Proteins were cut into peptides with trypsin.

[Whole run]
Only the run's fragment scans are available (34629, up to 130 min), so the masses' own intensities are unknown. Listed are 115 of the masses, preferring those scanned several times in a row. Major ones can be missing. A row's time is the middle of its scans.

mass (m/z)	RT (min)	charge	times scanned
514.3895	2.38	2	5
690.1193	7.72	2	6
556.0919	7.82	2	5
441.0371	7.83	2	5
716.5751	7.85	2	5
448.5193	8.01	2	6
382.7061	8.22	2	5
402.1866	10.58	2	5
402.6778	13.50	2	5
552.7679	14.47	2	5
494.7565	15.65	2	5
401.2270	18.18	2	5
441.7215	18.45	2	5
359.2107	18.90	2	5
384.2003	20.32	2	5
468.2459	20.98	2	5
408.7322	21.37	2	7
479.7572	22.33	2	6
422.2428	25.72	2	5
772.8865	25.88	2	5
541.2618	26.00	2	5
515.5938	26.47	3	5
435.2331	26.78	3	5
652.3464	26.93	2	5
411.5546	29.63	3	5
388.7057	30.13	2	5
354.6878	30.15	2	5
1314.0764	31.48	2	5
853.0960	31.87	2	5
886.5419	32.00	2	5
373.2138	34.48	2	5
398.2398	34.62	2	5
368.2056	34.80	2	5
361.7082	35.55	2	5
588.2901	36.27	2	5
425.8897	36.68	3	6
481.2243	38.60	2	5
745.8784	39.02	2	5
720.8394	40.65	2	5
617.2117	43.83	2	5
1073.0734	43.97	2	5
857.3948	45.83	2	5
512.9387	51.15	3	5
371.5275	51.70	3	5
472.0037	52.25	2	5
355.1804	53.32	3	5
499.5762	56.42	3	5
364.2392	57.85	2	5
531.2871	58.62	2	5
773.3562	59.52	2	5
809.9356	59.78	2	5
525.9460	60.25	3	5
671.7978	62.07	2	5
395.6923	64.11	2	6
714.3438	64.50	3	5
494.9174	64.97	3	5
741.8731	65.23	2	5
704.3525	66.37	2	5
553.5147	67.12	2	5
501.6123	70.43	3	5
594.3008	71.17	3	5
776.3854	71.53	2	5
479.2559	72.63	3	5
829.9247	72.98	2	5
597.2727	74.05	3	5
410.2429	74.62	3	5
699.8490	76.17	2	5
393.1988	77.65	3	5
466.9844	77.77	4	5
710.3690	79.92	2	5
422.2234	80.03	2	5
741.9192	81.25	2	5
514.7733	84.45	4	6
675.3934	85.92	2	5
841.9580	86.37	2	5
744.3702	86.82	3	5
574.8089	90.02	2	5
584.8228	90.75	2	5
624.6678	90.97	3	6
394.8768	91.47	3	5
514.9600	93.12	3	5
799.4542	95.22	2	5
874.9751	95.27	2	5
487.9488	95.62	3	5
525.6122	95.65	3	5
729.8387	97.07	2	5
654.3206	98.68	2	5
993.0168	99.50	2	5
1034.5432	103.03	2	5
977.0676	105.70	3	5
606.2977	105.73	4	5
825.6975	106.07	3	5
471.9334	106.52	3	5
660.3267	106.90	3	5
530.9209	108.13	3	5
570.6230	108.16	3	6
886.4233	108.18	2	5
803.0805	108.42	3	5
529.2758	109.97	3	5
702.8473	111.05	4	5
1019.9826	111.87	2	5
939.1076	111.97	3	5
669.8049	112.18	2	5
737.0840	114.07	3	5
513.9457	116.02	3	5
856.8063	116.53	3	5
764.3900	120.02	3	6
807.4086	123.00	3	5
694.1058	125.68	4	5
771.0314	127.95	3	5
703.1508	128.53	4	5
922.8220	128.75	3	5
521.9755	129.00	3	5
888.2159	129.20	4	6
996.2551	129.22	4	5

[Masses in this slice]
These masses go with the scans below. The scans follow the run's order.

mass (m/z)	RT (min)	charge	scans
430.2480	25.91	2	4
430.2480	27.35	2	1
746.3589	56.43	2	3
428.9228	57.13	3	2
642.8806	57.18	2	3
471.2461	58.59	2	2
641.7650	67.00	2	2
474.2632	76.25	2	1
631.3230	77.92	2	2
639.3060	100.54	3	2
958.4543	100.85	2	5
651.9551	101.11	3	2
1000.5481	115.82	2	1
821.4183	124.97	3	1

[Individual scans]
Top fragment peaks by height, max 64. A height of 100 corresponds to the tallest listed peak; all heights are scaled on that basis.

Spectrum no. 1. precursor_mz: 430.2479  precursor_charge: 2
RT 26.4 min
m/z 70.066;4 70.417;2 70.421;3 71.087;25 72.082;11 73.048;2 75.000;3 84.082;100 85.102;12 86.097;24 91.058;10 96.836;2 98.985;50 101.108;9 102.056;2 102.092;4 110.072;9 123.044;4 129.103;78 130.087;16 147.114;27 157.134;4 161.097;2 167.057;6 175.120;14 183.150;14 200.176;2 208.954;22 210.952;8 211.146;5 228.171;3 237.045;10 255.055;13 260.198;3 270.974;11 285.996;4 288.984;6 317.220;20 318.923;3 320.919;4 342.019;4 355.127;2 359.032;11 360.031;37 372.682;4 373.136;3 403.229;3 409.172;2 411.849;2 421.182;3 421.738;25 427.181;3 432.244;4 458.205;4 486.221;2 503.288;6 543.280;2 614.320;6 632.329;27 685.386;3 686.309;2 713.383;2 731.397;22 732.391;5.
Assignment: KVEADGLK
Confidence in the match: 99%
Fragment ions: V immonium (72.082), K-NH3 immonium (84.082), L/I immonium (86.097), a1 (101.108), E immonium (102.056), y1-H2O (129.103), y1-NH3 (130.087), y1 (147.114), a2 (200.176), b2-NH3 (211.146), b2 (228.171), y2 (260.198), y3 (317.220), internal EADG (373.136), p-NH3^2 (421.738), y4 (432.244), y5 (503.288), b5 (543.280), y6-H2O (614.320), y6 (632.329), b7 (713.383), y7 (731.397)

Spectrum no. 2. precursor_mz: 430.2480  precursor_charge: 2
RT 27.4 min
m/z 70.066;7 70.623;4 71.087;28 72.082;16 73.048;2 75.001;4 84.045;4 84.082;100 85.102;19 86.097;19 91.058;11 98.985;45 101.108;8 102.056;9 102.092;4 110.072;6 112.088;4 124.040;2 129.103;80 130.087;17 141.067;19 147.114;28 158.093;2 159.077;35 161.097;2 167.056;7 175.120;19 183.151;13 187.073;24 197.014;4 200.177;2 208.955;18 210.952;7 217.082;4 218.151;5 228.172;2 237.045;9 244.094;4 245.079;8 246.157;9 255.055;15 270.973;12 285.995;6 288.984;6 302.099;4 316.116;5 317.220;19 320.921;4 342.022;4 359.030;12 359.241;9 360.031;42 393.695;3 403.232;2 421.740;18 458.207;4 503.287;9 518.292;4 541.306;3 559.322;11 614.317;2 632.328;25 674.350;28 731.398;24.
The same precursor as scan 1. Recurring here: scan 1's b2, y1, y3, y5, y6 and y7.
Assignment: KVEADGLK
Confidence in the match: 99%
Fragment ions: V immonium (72.082), E-H2O immonium (84.045), K-NH3 immonium (84.082), L/I immonium (86.097), a1 (101.108), E immonium (102.056), y1-H2O (129.103), y1-NH3 (130.087), y1 (147.114), a2 (200.177), b2 (228.172), internal ADG (244.094), internal EAD (316.116), y3 (317.220), p-NH3^2 (421.740), y5 (503.287), y6-H2O (614.317), y6 (632.328), y7 (731.398)

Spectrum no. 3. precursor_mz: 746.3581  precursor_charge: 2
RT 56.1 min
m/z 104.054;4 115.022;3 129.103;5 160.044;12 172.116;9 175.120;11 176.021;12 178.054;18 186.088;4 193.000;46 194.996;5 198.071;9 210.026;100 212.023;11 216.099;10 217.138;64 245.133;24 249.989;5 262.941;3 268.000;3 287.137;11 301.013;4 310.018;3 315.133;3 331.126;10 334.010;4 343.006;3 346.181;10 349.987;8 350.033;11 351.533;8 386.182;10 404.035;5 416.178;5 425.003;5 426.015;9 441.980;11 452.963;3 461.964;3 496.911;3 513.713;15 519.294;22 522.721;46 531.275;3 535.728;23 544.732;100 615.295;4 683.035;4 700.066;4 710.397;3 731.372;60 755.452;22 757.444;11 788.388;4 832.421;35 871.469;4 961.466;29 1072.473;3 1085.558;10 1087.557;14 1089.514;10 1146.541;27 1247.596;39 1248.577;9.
Assignment: MITGQETPDSGSIR
Confidence in the match: 99%
Fragment ions: M immonium (104.054), y1 (175.120), a2 (217.138), b2 (245.133), internal TGQ (287.137), internal GQE (315.133), b3 (346.181), internal TGQE (416.178), y5 (519.294), y12-H2O^2 (615.295), y7 (731.372), y8 (832.421), y9 (961.466), y10 (1089.514), y11 (1146.541), y12 (1247.596)

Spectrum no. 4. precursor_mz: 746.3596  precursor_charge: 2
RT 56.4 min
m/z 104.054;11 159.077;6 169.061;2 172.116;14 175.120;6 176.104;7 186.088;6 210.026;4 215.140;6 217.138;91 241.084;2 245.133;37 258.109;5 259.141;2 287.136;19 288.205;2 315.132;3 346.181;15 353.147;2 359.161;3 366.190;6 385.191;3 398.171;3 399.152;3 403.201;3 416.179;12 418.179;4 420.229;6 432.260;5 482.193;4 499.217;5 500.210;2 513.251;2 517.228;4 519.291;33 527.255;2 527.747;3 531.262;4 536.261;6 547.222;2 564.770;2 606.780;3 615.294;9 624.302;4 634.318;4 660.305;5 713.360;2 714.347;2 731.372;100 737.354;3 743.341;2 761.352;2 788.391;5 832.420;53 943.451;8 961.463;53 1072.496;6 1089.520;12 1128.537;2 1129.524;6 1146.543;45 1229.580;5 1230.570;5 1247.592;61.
Same precursor as scan 3 and at about the same time. The peaks in common include that scan's y1, y5, y7, y8, y9, y10, y11 and y12.
Assignment: MITGQETPDSGSIR
Confidence in the match: 99%
Fragment ions: M immonium (104.054), internal TG (159.077), y1 (175.120), internal GQ (186.088), internal IT (215.140), a2 (217.138), b2 (245.133), internal QE (258.109), internal TGQ (287.136), y2 (288.205), internal GQE (315.132), b3 (346.181), internal QET (359.161), y7^2 (366.190), b4-H2O (385.191), b4 (403.201), internal TGQE (416.179), y4 (432.260), b5-H2O (513.251), y5 (519.291), b5 (531.262), y10-H2O^2 (536.261), y11-H2O^2 (564.770), y12-H2O^2 (615.294), y12^2 (624.302), y6 (634.318), b6 (660.305), y7-H2O (713.360), y7-NH3 (714.347), y7 (731.372), p-H2O^2 (737.354), b7-H2O (743.341), b7 (761.352), y8 (832.420), y9-H2O (943.451), y9 (961.463), y10-NH3 (1072.496), y10 (1089.520), y11-H2O (1128.537), y11-NH3 (1129.524), y11 (1146.543), y12-H2O (1229.580), y12-NH3 (1230.570), y12 (1247.592)

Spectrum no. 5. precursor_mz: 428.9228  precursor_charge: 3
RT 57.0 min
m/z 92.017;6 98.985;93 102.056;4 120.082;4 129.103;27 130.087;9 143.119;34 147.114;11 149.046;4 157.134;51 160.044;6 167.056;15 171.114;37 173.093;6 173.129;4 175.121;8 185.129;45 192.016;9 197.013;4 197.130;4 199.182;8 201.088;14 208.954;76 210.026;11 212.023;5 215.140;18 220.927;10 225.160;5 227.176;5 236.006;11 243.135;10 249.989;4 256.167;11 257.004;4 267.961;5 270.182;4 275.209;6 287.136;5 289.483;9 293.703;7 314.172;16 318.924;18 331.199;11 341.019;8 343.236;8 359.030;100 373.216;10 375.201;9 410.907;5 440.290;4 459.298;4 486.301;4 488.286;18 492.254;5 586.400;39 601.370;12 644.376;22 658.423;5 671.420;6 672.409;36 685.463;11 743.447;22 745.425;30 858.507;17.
Assignment: IAEILTGGAKPSK
Confidence in the match: 99%
Fragment ions: E immonium (102.056), y1-H2O (129.103), y1-NH3 (130.087), y1 (147.114), a2 (157.134), b2 (185.129), internal TGGA (287.136), b3 (314.172), y3 (331.199), y8^2 (373.216), y4 (459.298), y10^2 (486.301), y7 (644.376), y8 (745.425), y9 (858.507)

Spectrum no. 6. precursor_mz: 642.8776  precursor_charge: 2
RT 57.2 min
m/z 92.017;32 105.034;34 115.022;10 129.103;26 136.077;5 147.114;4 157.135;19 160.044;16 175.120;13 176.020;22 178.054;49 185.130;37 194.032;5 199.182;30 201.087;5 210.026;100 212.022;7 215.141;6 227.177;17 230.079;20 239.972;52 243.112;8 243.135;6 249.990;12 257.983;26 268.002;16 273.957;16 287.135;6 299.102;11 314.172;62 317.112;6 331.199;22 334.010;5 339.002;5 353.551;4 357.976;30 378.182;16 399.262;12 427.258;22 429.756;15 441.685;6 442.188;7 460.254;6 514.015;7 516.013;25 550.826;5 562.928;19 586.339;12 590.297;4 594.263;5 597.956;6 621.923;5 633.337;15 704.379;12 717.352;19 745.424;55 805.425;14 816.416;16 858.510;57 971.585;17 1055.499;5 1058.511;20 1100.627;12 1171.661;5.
The same neutral mass as scan 5, in a different charge state and at about the same time. The peaks in common include that scan's b2, b3, y1, y3, y8 and y9.
Assignment: IAEILTGGAKPSK
Confidence in the match: 99%
Fragment ions: y1-H2O (129.103), y1 (147.114), a2 (157.135), b2 (185.130), internal TGGA (287.135), b3 (314.172), y3 (331.199), a4 (399.262), b4 (427.258), y9^2 (429.756), y11^2 (550.826), y12^2 (586.339), y8 (745.424), y9 (858.510), y10 (971.585), y11 (1100.627), y12 (1171.661)
Probable second peptide in the scan: DNSYTAGVVC[Carbamidomethyl]AK/2 at m/z 642.80, with b2 (230.079), b3 (317.112), y3 (378.182), y6 (633.337), y7 (704.379), y8 (805.425)

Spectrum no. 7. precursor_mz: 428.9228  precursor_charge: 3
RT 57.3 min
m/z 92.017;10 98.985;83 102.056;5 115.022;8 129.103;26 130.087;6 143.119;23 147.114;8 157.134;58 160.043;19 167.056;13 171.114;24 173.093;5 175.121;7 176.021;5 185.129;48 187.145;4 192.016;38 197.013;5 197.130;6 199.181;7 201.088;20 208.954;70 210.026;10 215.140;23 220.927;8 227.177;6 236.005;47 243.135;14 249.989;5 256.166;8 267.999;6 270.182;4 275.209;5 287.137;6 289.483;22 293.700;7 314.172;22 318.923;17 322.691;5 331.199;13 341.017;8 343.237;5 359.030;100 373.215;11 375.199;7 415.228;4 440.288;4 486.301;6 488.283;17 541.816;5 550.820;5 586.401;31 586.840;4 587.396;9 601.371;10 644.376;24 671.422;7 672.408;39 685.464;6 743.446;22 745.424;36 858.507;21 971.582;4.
The same precursor as scan 5 and at about the same time. Recurring here: that scan's b3, y1, y3, y7, y8, y8^2, y9 and y10^2.
Assignment: IAEILTGGAKPSK
Confidence in the match: 99%
Fragment ions: E immonium (102.056), y1-H2O (129.103), y1-NH3 (130.087), y1 (147.114), a2 (157.134), b2 (185.129), internal TGGA (287.137), b3 (314.172), y7^2 (322.691), y3 (331.199), y8^2 (373.215), y10^2 (486.301), y11-H2O^2 (541.816), y11^2 (550.820), y7 (644.376), y8 (745.424), y9 (858.507)

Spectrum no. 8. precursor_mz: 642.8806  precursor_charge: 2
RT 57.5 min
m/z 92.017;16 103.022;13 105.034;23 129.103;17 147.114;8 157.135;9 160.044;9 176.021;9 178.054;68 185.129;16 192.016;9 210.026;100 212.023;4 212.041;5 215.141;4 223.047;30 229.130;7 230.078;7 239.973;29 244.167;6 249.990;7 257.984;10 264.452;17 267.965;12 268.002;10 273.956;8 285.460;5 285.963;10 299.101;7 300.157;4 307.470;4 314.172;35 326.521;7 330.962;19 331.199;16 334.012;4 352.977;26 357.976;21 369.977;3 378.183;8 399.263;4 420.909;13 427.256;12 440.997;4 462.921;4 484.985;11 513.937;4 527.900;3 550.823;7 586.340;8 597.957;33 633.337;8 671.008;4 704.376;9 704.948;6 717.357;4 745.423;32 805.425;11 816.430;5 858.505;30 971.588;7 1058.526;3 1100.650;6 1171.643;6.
The same neutral mass as scan 5, in a different charge state. Recurring here: that scan's b2, b3, y1, y3, y8 and y9.
Assignment: IAEILTGGAKPSK
Confidence in the match: 99%
Fragment ions: y1-H2O (129.103), y1 (147.114), a2 (157.135), b2 (185.129), b3 (314.172), y3 (331.199), a4 (399.263), b4 (427.256), y11^2 (550.823), y12^2 (586.340), y8 (745.423), y9 (858.505), y10 (971.588), y11 (1100.650)
Probable second peptide in the scan: DNSYTAGVVC[Carbamidomethyl]AK/2 at m/z 642.80, with b2 (230.078), y3 (378.183), y6 (633.337), y7 (704.376), y8 (805.425)

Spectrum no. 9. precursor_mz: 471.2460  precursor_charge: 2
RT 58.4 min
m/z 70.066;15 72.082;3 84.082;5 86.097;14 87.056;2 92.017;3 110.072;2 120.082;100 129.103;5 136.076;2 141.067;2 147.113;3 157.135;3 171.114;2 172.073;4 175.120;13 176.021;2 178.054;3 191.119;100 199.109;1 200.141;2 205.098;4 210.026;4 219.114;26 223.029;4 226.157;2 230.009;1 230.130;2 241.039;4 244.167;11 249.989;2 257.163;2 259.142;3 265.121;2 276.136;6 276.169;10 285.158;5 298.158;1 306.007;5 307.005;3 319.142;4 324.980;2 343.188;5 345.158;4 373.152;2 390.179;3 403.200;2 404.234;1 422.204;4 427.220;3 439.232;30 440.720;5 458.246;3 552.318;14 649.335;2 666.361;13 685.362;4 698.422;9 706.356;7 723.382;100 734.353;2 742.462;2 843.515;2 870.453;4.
Assignment: AFGNIYTR
Confidence in the match: 99%
Fragment ions: L/I immonium (86.097), N immonium (87.056), F immonium (120.082), Y immonium (136.076), internal GN (172.073), y1 (175.120), a2 (191.119), internal FG (205.098), b2 (219.114), y2-NH3 (259.142), internal YT (265.121), b3 (276.136), y2 (276.169), internal GNI (285.158), internal FGN (319.142), b4-NH3 (373.152), b4 (390.179), y3-NH3 (422.204), y7-NH3^2 (427.220), y3 (439.232), y4 (552.318), y5-NH3 (649.335), y5 (666.361), y6-NH3 (706.356), y6 (723.382), y7 (870.453)

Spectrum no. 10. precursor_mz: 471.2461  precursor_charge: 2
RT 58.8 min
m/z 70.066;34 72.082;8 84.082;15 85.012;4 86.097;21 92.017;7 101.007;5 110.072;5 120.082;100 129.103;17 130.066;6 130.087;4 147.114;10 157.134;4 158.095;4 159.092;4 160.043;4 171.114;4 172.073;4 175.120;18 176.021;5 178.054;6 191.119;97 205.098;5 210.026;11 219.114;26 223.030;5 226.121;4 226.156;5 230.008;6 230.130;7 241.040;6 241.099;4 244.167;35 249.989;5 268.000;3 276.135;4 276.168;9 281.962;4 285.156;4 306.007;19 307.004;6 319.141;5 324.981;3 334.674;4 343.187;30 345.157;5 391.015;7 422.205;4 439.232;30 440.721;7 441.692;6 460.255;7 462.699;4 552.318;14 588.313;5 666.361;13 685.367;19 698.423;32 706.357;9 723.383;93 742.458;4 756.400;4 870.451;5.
Same precursor as scan 9 and at about the same time. Recurring here: that scan's b3, y1, y2, y3, y4, y5, y6 and y7.
Assignment: AFGNIYTR
Confidence in the match: 99%
Fragment ions: L/I immonium (86.097), F immonium (120.082), y1-NH3 (158.095), internal GN (172.073), y1 (175.120), a2 (191.119), internal FG (205.098), b2 (219.114), b3 (276.135), y2 (276.168), internal GNI (285.156), internal FGN (319.141), y3-NH3 (422.205), y3 (439.232), y4 (552.318), y5 (666.361), y6-NH3 (706.357), y6 (723.383), y7 (870.451)

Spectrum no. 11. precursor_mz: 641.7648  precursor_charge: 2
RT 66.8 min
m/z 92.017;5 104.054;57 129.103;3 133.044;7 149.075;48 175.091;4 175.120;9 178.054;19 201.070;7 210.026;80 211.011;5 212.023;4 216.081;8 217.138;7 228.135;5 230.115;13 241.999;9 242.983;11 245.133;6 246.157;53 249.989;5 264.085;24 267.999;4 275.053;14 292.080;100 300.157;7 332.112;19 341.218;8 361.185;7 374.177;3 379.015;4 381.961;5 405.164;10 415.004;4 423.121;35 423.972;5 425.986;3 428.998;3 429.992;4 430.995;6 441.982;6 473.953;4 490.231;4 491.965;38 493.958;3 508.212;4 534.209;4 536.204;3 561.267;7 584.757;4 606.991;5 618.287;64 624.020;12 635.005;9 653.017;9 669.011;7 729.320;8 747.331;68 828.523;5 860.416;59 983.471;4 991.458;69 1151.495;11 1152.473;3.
Assignment: MC[Carbamidomethyl]MLEGAEDAR
Confidence in the match: 99%
Fragment ions: M immonium (104.054), C(cam) immonium (133.044), y1 (175.120), internal ML-CO (217.138), internal ML (245.133), y2 (246.157), a2 (264.085), b2 (292.080), internal LEG (300.157), y3 (361.185), internal MLE (374.177), internal C[Carbamidomethyl]ML (405.164), b3 (423.121), y4 (490.231), a4 (508.212), internal C[Carbamidomethyl]MLE (534.209), b4 (536.204), y5 (561.267), y6 (618.287), y7-H2O (729.320), y7 (747.331), y8 (860.416), y9 (991.458), y10 (1151.495)

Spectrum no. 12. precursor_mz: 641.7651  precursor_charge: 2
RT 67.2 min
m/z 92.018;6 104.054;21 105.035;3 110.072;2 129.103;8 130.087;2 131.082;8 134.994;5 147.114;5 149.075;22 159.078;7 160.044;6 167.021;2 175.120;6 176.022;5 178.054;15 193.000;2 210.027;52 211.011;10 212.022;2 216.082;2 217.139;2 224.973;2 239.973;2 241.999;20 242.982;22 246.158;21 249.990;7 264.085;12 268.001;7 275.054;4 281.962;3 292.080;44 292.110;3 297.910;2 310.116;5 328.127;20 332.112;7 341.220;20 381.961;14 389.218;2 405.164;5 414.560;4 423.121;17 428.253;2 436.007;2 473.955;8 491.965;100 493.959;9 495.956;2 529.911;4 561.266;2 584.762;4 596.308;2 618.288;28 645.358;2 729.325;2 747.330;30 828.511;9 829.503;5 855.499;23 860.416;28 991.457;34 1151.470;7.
Same precursor as scan 11 and at about the same time. Recurring here: scan 11's b3, y1, y2, y5, y6, y7, y8 and y9.
Assignment: MC[Carbamidomethyl]MLEGAEDAR
Confidence in the match: 99%
Fragment ions: M immonium (104.054), y1 (175.120), y2 (246.158), a2 (264.085), b2 (292.080), internal C[Carbamidomethyl]ML (405.164), b3 (423.121), y5 (561.266), y6 (618.288), y7-H2O (729.325), y7 (747.330), y8 (860.416), y9 (991.457)

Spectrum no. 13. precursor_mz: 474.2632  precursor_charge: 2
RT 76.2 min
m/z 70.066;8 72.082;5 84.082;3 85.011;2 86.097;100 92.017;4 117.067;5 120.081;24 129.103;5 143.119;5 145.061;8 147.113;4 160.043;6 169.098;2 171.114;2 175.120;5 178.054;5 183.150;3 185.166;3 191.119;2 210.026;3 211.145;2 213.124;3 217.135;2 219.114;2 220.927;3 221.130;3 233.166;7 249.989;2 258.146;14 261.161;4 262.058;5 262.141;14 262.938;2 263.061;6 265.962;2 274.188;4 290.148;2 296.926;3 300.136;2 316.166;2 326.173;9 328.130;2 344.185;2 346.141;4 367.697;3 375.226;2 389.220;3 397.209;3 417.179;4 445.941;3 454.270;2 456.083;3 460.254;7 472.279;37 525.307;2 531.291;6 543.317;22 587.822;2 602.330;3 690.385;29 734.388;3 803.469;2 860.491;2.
Assignment: SGLFAPIDK
Confidence in the match: 99%
Fragment ions: P immonium (70.066), K-NH3 immonium (84.082), L/I immonium (86.097), a2 (117.067), F immonium (120.081), y1-H2O (129.103), internal GL-CO (143.119), b2 (145.061), y1 (147.113), internal AP (169.098), internal GL (171.114), internal PI-CO (183.150), internal FA-CO (191.119), internal PI (211.145), internal FA (219.114), internal LF-CO (233.166), b3 (258.146), internal LF (261.161), y2 (262.141), internal FAP (316.166), internal PID (326.173), y3 (375.226), internal GLFA (389.220), internal APID (397.209), y4-H2O (454.270), y4 (472.279), y5-H2O (525.307), y5 (543.317), y6 (690.385), y7 (803.469), y8 (860.491)

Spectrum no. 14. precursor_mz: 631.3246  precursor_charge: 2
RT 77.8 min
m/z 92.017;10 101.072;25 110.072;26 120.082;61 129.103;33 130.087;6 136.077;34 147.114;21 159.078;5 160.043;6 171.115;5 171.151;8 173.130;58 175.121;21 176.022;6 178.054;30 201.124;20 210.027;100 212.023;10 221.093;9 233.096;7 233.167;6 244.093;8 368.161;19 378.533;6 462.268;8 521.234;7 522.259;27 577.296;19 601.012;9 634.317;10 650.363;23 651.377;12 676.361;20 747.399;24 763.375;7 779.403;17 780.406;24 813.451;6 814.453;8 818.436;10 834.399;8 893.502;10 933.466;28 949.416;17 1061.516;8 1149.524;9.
Assignment: SLQDAAVDLSSR
Confidence in the match: 99%
Fragment ions: Q immonium (101.072), a2 (173.130), y1 (175.121), b2 (201.124), y4 (462.268), y10-H2O^2 (522.259), y5 (577.296), y6 (676.361), y7 (747.399), y8 (818.436), y9 (933.466), y10 (1061.516)

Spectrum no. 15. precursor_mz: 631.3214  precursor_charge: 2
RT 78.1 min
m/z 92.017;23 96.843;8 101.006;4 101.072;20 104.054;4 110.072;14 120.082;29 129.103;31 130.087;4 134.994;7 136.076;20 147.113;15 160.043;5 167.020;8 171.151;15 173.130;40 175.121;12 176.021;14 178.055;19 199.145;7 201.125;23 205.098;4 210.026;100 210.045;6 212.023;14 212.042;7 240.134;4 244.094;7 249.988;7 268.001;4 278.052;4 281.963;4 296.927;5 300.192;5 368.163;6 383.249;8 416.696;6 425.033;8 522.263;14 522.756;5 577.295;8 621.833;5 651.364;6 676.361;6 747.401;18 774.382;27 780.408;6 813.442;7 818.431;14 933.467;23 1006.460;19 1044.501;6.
The same precursor as scan 14 and at about the same time. Shared peaks include scan 14's b2, y1, y5, y6, y7, y8 and y9.
Assignment: SLQDAAVDLSSR
Confidence in the match: 99%
Fragment ions: Q immonium (101.072), a2 (173.130), y1 (175.121), b2 (201.125), y10-H2O^2 (522.263), y10-NH3^2 (522.756), y5 (577.295), y6 (676.361), y7 (747.401), y8 (818.431), y9 (933.467), y10-NH3 (1044.501)

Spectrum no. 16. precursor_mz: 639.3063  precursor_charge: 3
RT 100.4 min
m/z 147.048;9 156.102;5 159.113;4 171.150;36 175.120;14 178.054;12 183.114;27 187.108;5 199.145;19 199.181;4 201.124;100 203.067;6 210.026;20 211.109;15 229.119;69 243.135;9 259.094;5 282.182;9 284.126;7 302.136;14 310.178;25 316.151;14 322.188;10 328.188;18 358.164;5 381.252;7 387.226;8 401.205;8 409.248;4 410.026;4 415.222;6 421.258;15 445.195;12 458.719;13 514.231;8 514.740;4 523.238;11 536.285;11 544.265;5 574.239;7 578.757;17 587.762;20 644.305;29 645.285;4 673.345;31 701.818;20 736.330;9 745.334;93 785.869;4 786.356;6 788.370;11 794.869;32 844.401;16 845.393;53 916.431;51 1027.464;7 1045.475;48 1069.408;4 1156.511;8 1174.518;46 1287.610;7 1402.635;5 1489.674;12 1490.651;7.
Assignment: EVVVSDIEEAGDHDVFR
Confidence in the match: 99%
Fragment ions: internal VS-CO (159.113), internal VV-CO (171.150), y1 (175.120), internal VS (187.108), internal VV (199.145), a2 (201.124), internal SD (203.067), b2-H2O (211.109), b2 (229.119), internal IE (243.135), internal EE (259.094), internal VSD-H2O (284.126), internal VSD (302.136), b3-H2O (310.178), internal SDI (316.151), y2 (322.188), b3 (328.188), internal DIE (358.164), internal VVSD (401.205), b4-H2O (409.248), internal VSDI (415.222), y3 (421.258), internal SDIE (445.195), y8^2 (458.719), y9-H2O^2 (514.231), y9^2 (523.238), y4 (536.285), y10-H2O^2 (578.757), y10^2 (587.762), y11^2 (644.305), y5 (673.345), y12^2 (701.818), y13-H2O^2 (736.330), y13^2 (745.334), y14-H2O^2 (785.869), y14-NH3^2 (786.356), y6 (788.370), y14^2 (794.869), y15^2 (844.401), y7 (845.393), y8 (916.431), y9-H2O (1027.464), y9 (1045.475), y10-H2O (1156.511), y10 (1174.518), y11 (1287.610), y12 (1402.635), y13 (1489.674)

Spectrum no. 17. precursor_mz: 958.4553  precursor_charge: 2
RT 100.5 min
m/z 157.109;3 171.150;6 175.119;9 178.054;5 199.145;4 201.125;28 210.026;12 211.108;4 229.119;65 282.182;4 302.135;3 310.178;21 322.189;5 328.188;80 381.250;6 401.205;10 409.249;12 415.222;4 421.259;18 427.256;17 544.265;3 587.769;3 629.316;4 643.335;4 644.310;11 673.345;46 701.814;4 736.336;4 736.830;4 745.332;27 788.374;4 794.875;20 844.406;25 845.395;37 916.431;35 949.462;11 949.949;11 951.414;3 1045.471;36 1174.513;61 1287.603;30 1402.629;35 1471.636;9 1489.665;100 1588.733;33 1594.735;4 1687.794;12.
Same neutral mass as scan 16, at another charge and at about the same time. Shared peaks include scan 16's y11, y11^2, y12, y12^2, y13, y13^2, y14^2 and y15^2.
Assignment: EVVVSDIEEAGDHDVFR
Confidence in the match: 99%
Fragment ions: y1-H2O (157.109), internal VV-CO (171.150), y1 (175.119), internal VV (199.145), a2 (201.125), b2-H2O (211.108), b2 (229.119), internal VSD (302.135), b3-H2O (310.178), y2 (322.189), b3 (328.188), internal VVSD (401.205), b4-H2O (409.249), internal VSDI (415.222), y3 (421.259), b4 (427.256), y10^2 (587.769), b6 (629.316), y11^2 (644.310), y5 (673.345), y12^2 (701.814), y13-H2O^2 (736.336), y13-NH3^2 (736.830), y13^2 (745.332), y6 (788.374), y14^2 (794.875), y15^2 (844.406), y7 (845.395), y8 (916.431), p-H2O^2 (949.462), p-NH3^2 (949.949), y9 (1045.471), y10 (1174.513), y11 (1287.603), y12 (1402.629), y13-H2O (1471.636), y13 (1489.665), y14 (1588.733), b15 (1594.735), y15 (1687.794)

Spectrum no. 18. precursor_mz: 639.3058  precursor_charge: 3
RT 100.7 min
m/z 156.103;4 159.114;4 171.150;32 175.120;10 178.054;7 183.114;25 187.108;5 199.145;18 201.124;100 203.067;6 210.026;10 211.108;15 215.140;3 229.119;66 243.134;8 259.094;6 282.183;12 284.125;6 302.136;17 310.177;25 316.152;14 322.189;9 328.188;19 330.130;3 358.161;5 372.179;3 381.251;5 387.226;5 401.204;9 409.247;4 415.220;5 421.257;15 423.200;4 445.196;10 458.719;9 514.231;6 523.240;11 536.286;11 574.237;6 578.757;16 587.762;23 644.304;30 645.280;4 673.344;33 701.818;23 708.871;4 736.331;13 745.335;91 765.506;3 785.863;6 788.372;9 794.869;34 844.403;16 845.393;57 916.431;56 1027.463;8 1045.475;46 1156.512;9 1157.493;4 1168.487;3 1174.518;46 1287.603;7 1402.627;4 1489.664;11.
The same neutral mass as scan 17, at another charge and at about the same time. The peaks in common include that scan's y11, y11^2, y12, y12^2, y13, y13^2, y14^2 and y15^2.
Assignment: EVVVSDIEEAGDHDVFR
Confidence in the match: 99%
Fragment ions: internal VS-CO (159.114), internal VV-CO (171.150), y1 (175.120), internal VS (187.108), internal VV (199.145), a2 (201.124), internal SD (203.067), b2-H2O (211.108), internal IE-CO (215.140), b2 (229.119), internal IE (243.134), internal EE (259.094), internal VSD-H2O (284.125), internal VSD (302.136), b3-H2O (310.177), internal SDI (316.152), y2 (322.189), b3 (328.188), internal EEA (330.130), internal DIE (358.161), internal IEE (372.179), internal VVSD (401.204), b4-H2O (409.247), internal VSDI (415.220), y3 (421.257), y7^2 (423.200), internal SDIE (445.196), y8^2 (458.719), y9-H2O^2 (514.231), y9^2 (523.240), y4 (536.286), y10-H2O^2 (578.757), y10^2 (587.762), y11^2 (644.304), y5 (673.344), y12^2 (701.818), y13-H2O^2 (736.331), y13^2 (745.335), y14-H2O^2 (785.863), y6 (788.372), y14^2 (794.869), y15^2 (844.403), y7 (845.393), y8 (916.431), y9-H2O (1027.463), y9 (1045.475), y10-H2O (1156.512), y10-NH3 (1157.493), y10 (1174.518), y11 (1287.603), y12 (1402.627), y13 (1489.664)

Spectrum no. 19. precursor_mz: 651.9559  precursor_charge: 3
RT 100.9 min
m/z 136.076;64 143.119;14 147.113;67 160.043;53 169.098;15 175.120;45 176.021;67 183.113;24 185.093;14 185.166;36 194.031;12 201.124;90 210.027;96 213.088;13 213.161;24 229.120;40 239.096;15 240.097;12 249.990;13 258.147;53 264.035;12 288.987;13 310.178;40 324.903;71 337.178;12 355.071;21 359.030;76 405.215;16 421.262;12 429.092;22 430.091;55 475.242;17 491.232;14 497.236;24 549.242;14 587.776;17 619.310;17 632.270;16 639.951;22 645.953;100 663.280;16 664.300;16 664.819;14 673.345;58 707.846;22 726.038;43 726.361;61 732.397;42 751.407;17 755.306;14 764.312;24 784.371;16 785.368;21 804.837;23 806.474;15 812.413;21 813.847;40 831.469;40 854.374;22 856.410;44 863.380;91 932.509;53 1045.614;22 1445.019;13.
Assignment: EVVVSDIEEAGDHDVFR with a calcium ion in place of two protons (+37.947 Da) (unlocalised)
Confidence in the match: 40%
Lower-ranked matches: another sequence or form (60%)
Fragment ions: y1 (175.120), a2 (201.124), b2 (229.120), b3-H2O (310.178), y5^2 (337.178), y3 (421.262), p-H2O^3 (645.953), y11^2 (663.280), y5 (673.345), y13-H2O^2 (755.306), y13^2 (764.312), y14-H2O^2 (804.837), y14^2 (813.847), y15-H2O^2 (854.374), y15^2 (863.380)

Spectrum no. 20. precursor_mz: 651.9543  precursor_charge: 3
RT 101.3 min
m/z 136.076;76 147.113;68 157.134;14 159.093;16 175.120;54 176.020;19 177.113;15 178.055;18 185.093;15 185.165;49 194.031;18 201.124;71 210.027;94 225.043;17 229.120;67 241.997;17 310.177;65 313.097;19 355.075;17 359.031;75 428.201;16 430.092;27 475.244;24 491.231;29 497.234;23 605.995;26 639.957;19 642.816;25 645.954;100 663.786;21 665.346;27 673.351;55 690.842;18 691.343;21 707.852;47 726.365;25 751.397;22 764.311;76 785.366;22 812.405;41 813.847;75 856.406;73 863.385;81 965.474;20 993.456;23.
Assignment: EVVVSDIEEAGDHDVFR with a calcium ion in place of two protons (+37.947 Da) (unlocalised)
Confidence in the match: 40%
Lower-ranked matches: another sequence or form (60%)
Fragment ions: y1 (175.120), a2 (201.124), b2 (229.120), b3-H2O (310.177), p-H2O^3 (645.954), y5 (673.351), y13^2 (764.311), y14^2 (813.847), y15^2 (863.385)

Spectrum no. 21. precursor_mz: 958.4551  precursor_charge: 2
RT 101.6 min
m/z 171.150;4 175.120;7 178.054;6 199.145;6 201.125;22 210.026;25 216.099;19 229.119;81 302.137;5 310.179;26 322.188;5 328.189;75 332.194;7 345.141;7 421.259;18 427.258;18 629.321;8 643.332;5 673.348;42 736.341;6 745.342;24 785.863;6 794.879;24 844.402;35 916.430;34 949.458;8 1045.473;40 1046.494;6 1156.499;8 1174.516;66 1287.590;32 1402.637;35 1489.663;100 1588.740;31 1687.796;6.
The same neutral mass as scan 18, in a different charge state. Shared peaks include scan 18's y9, y10, y11, y12, y13, y13^2, y14^2 and y15^2.
Assignment: EVVVSDIEEAGDHDVFR
Confidence in the match: 99%
Fragment ions: internal VV-CO (171.150), y1 (175.120), internal VV (199.145), a2 (201.125), b2 (229.119), internal VSD (302.137), b3-H2O (310.179), y2 (322.188), b3 (328.189), y3 (421.259), b4 (427.258), b6 (629.321), y5 (673.348), y13-H2O^2 (736.341), y13^2 (745.342), y14-H2O^2 (785.863), y14^2 (794.879), y15^2 (844.402), y8 (916.430), p-H2O^2 (949.458), y9 (1045.473), y10-H2O (1156.499), y10 (1174.516), y11 (1287.590), y12 (1402.637), y13 (1489.663), y14 (1588.740), y15 (1687.796)

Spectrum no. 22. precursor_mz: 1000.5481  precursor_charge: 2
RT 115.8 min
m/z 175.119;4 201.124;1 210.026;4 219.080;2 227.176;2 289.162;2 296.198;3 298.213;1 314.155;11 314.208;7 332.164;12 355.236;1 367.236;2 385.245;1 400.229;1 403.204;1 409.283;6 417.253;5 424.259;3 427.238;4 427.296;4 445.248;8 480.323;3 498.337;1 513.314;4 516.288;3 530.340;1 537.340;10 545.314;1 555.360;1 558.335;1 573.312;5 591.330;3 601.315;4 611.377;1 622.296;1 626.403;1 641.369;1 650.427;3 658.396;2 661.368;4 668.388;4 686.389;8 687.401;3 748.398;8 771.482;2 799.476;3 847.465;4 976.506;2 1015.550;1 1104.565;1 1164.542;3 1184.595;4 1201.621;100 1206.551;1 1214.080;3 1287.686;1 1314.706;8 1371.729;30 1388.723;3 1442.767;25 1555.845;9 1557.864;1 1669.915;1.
Assignment: MSLLLAGLPQEVSGTTINR
Confidence in the match: 99%
Fragment ions: y1 (175.119), internal SL (201.124), b2 (219.080), internal LL (227.176), y2 (289.162), internal SLL-H2O (296.198), internal LLA (298.213), b3-H2O (314.155), internal SLL (314.208), b3 (332.164), internal LLAG (355.236), a4 (417.253), b4-H2O (427.238), internal SLLL (427.296), b4 (445.248), a5 (530.340), b5 (558.335), y11^2 (601.315), a7 (658.396), y6 (661.368), b7-H2O (668.388), b7 (686.389), y7 (748.398), a8 (771.482), b8 (799.476), y8 (847.465), y9 (976.506), y10 (1104.565), y11-NH3 (1184.595), y11 (1201.621), y12 (1314.706), y13 (1371.729), y14 (1442.767), y15 (1555.845)

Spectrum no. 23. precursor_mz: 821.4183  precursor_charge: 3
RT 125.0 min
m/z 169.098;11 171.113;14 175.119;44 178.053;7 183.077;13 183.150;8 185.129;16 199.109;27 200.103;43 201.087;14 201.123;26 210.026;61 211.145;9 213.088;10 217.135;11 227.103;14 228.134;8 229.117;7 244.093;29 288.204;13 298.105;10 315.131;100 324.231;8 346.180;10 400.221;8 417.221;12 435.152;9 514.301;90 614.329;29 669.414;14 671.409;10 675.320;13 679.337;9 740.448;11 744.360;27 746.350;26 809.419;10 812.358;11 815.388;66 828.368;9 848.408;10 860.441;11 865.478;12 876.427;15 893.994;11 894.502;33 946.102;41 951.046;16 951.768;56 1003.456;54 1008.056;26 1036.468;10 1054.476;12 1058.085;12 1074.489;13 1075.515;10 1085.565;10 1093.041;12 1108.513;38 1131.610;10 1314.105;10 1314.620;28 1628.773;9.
Assignment: ALPLLYVSELSAEAGMADDPELR at M+2
Confidence in the match: 90%
Fragment ions: y1 (175.119), b2 (185.129), y2 (288.204), internal LPL (324.231), y3-NH3 (400.221), y4 (514.301), b6 (671.409), y6 (744.360), y7 (815.388), y9 (1003.456), y10 (1074.489)

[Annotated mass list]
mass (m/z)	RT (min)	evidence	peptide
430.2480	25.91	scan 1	KVEADGLK
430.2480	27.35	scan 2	KVEADGLK
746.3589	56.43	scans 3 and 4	MITGQETPDSGSIR
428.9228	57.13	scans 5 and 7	IAEILTGGAKPSK
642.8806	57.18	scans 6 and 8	IAEILTGGAKPSK
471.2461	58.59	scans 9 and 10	AFGNIYTR
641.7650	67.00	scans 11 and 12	MC[Carbamidomethyl]MLEGAEDAR
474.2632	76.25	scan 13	SGLFAPIDK
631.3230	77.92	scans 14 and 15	SLQDAAVDLSSR
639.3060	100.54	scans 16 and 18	EVVVSDIEEAGDHDVFR
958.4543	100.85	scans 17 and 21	EVVVSDIEEAGDHDVFR
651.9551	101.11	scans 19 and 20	EVVVSDIEEAGDHDVFR, carrying a calcium ion in place of two protons (+37.947 Da) at an undetermined site (only a guess)
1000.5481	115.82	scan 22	MSLLLAGLPQEVSGTTINR
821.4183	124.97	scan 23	ALPLLYVSELSAEAGMADDPELR at M+2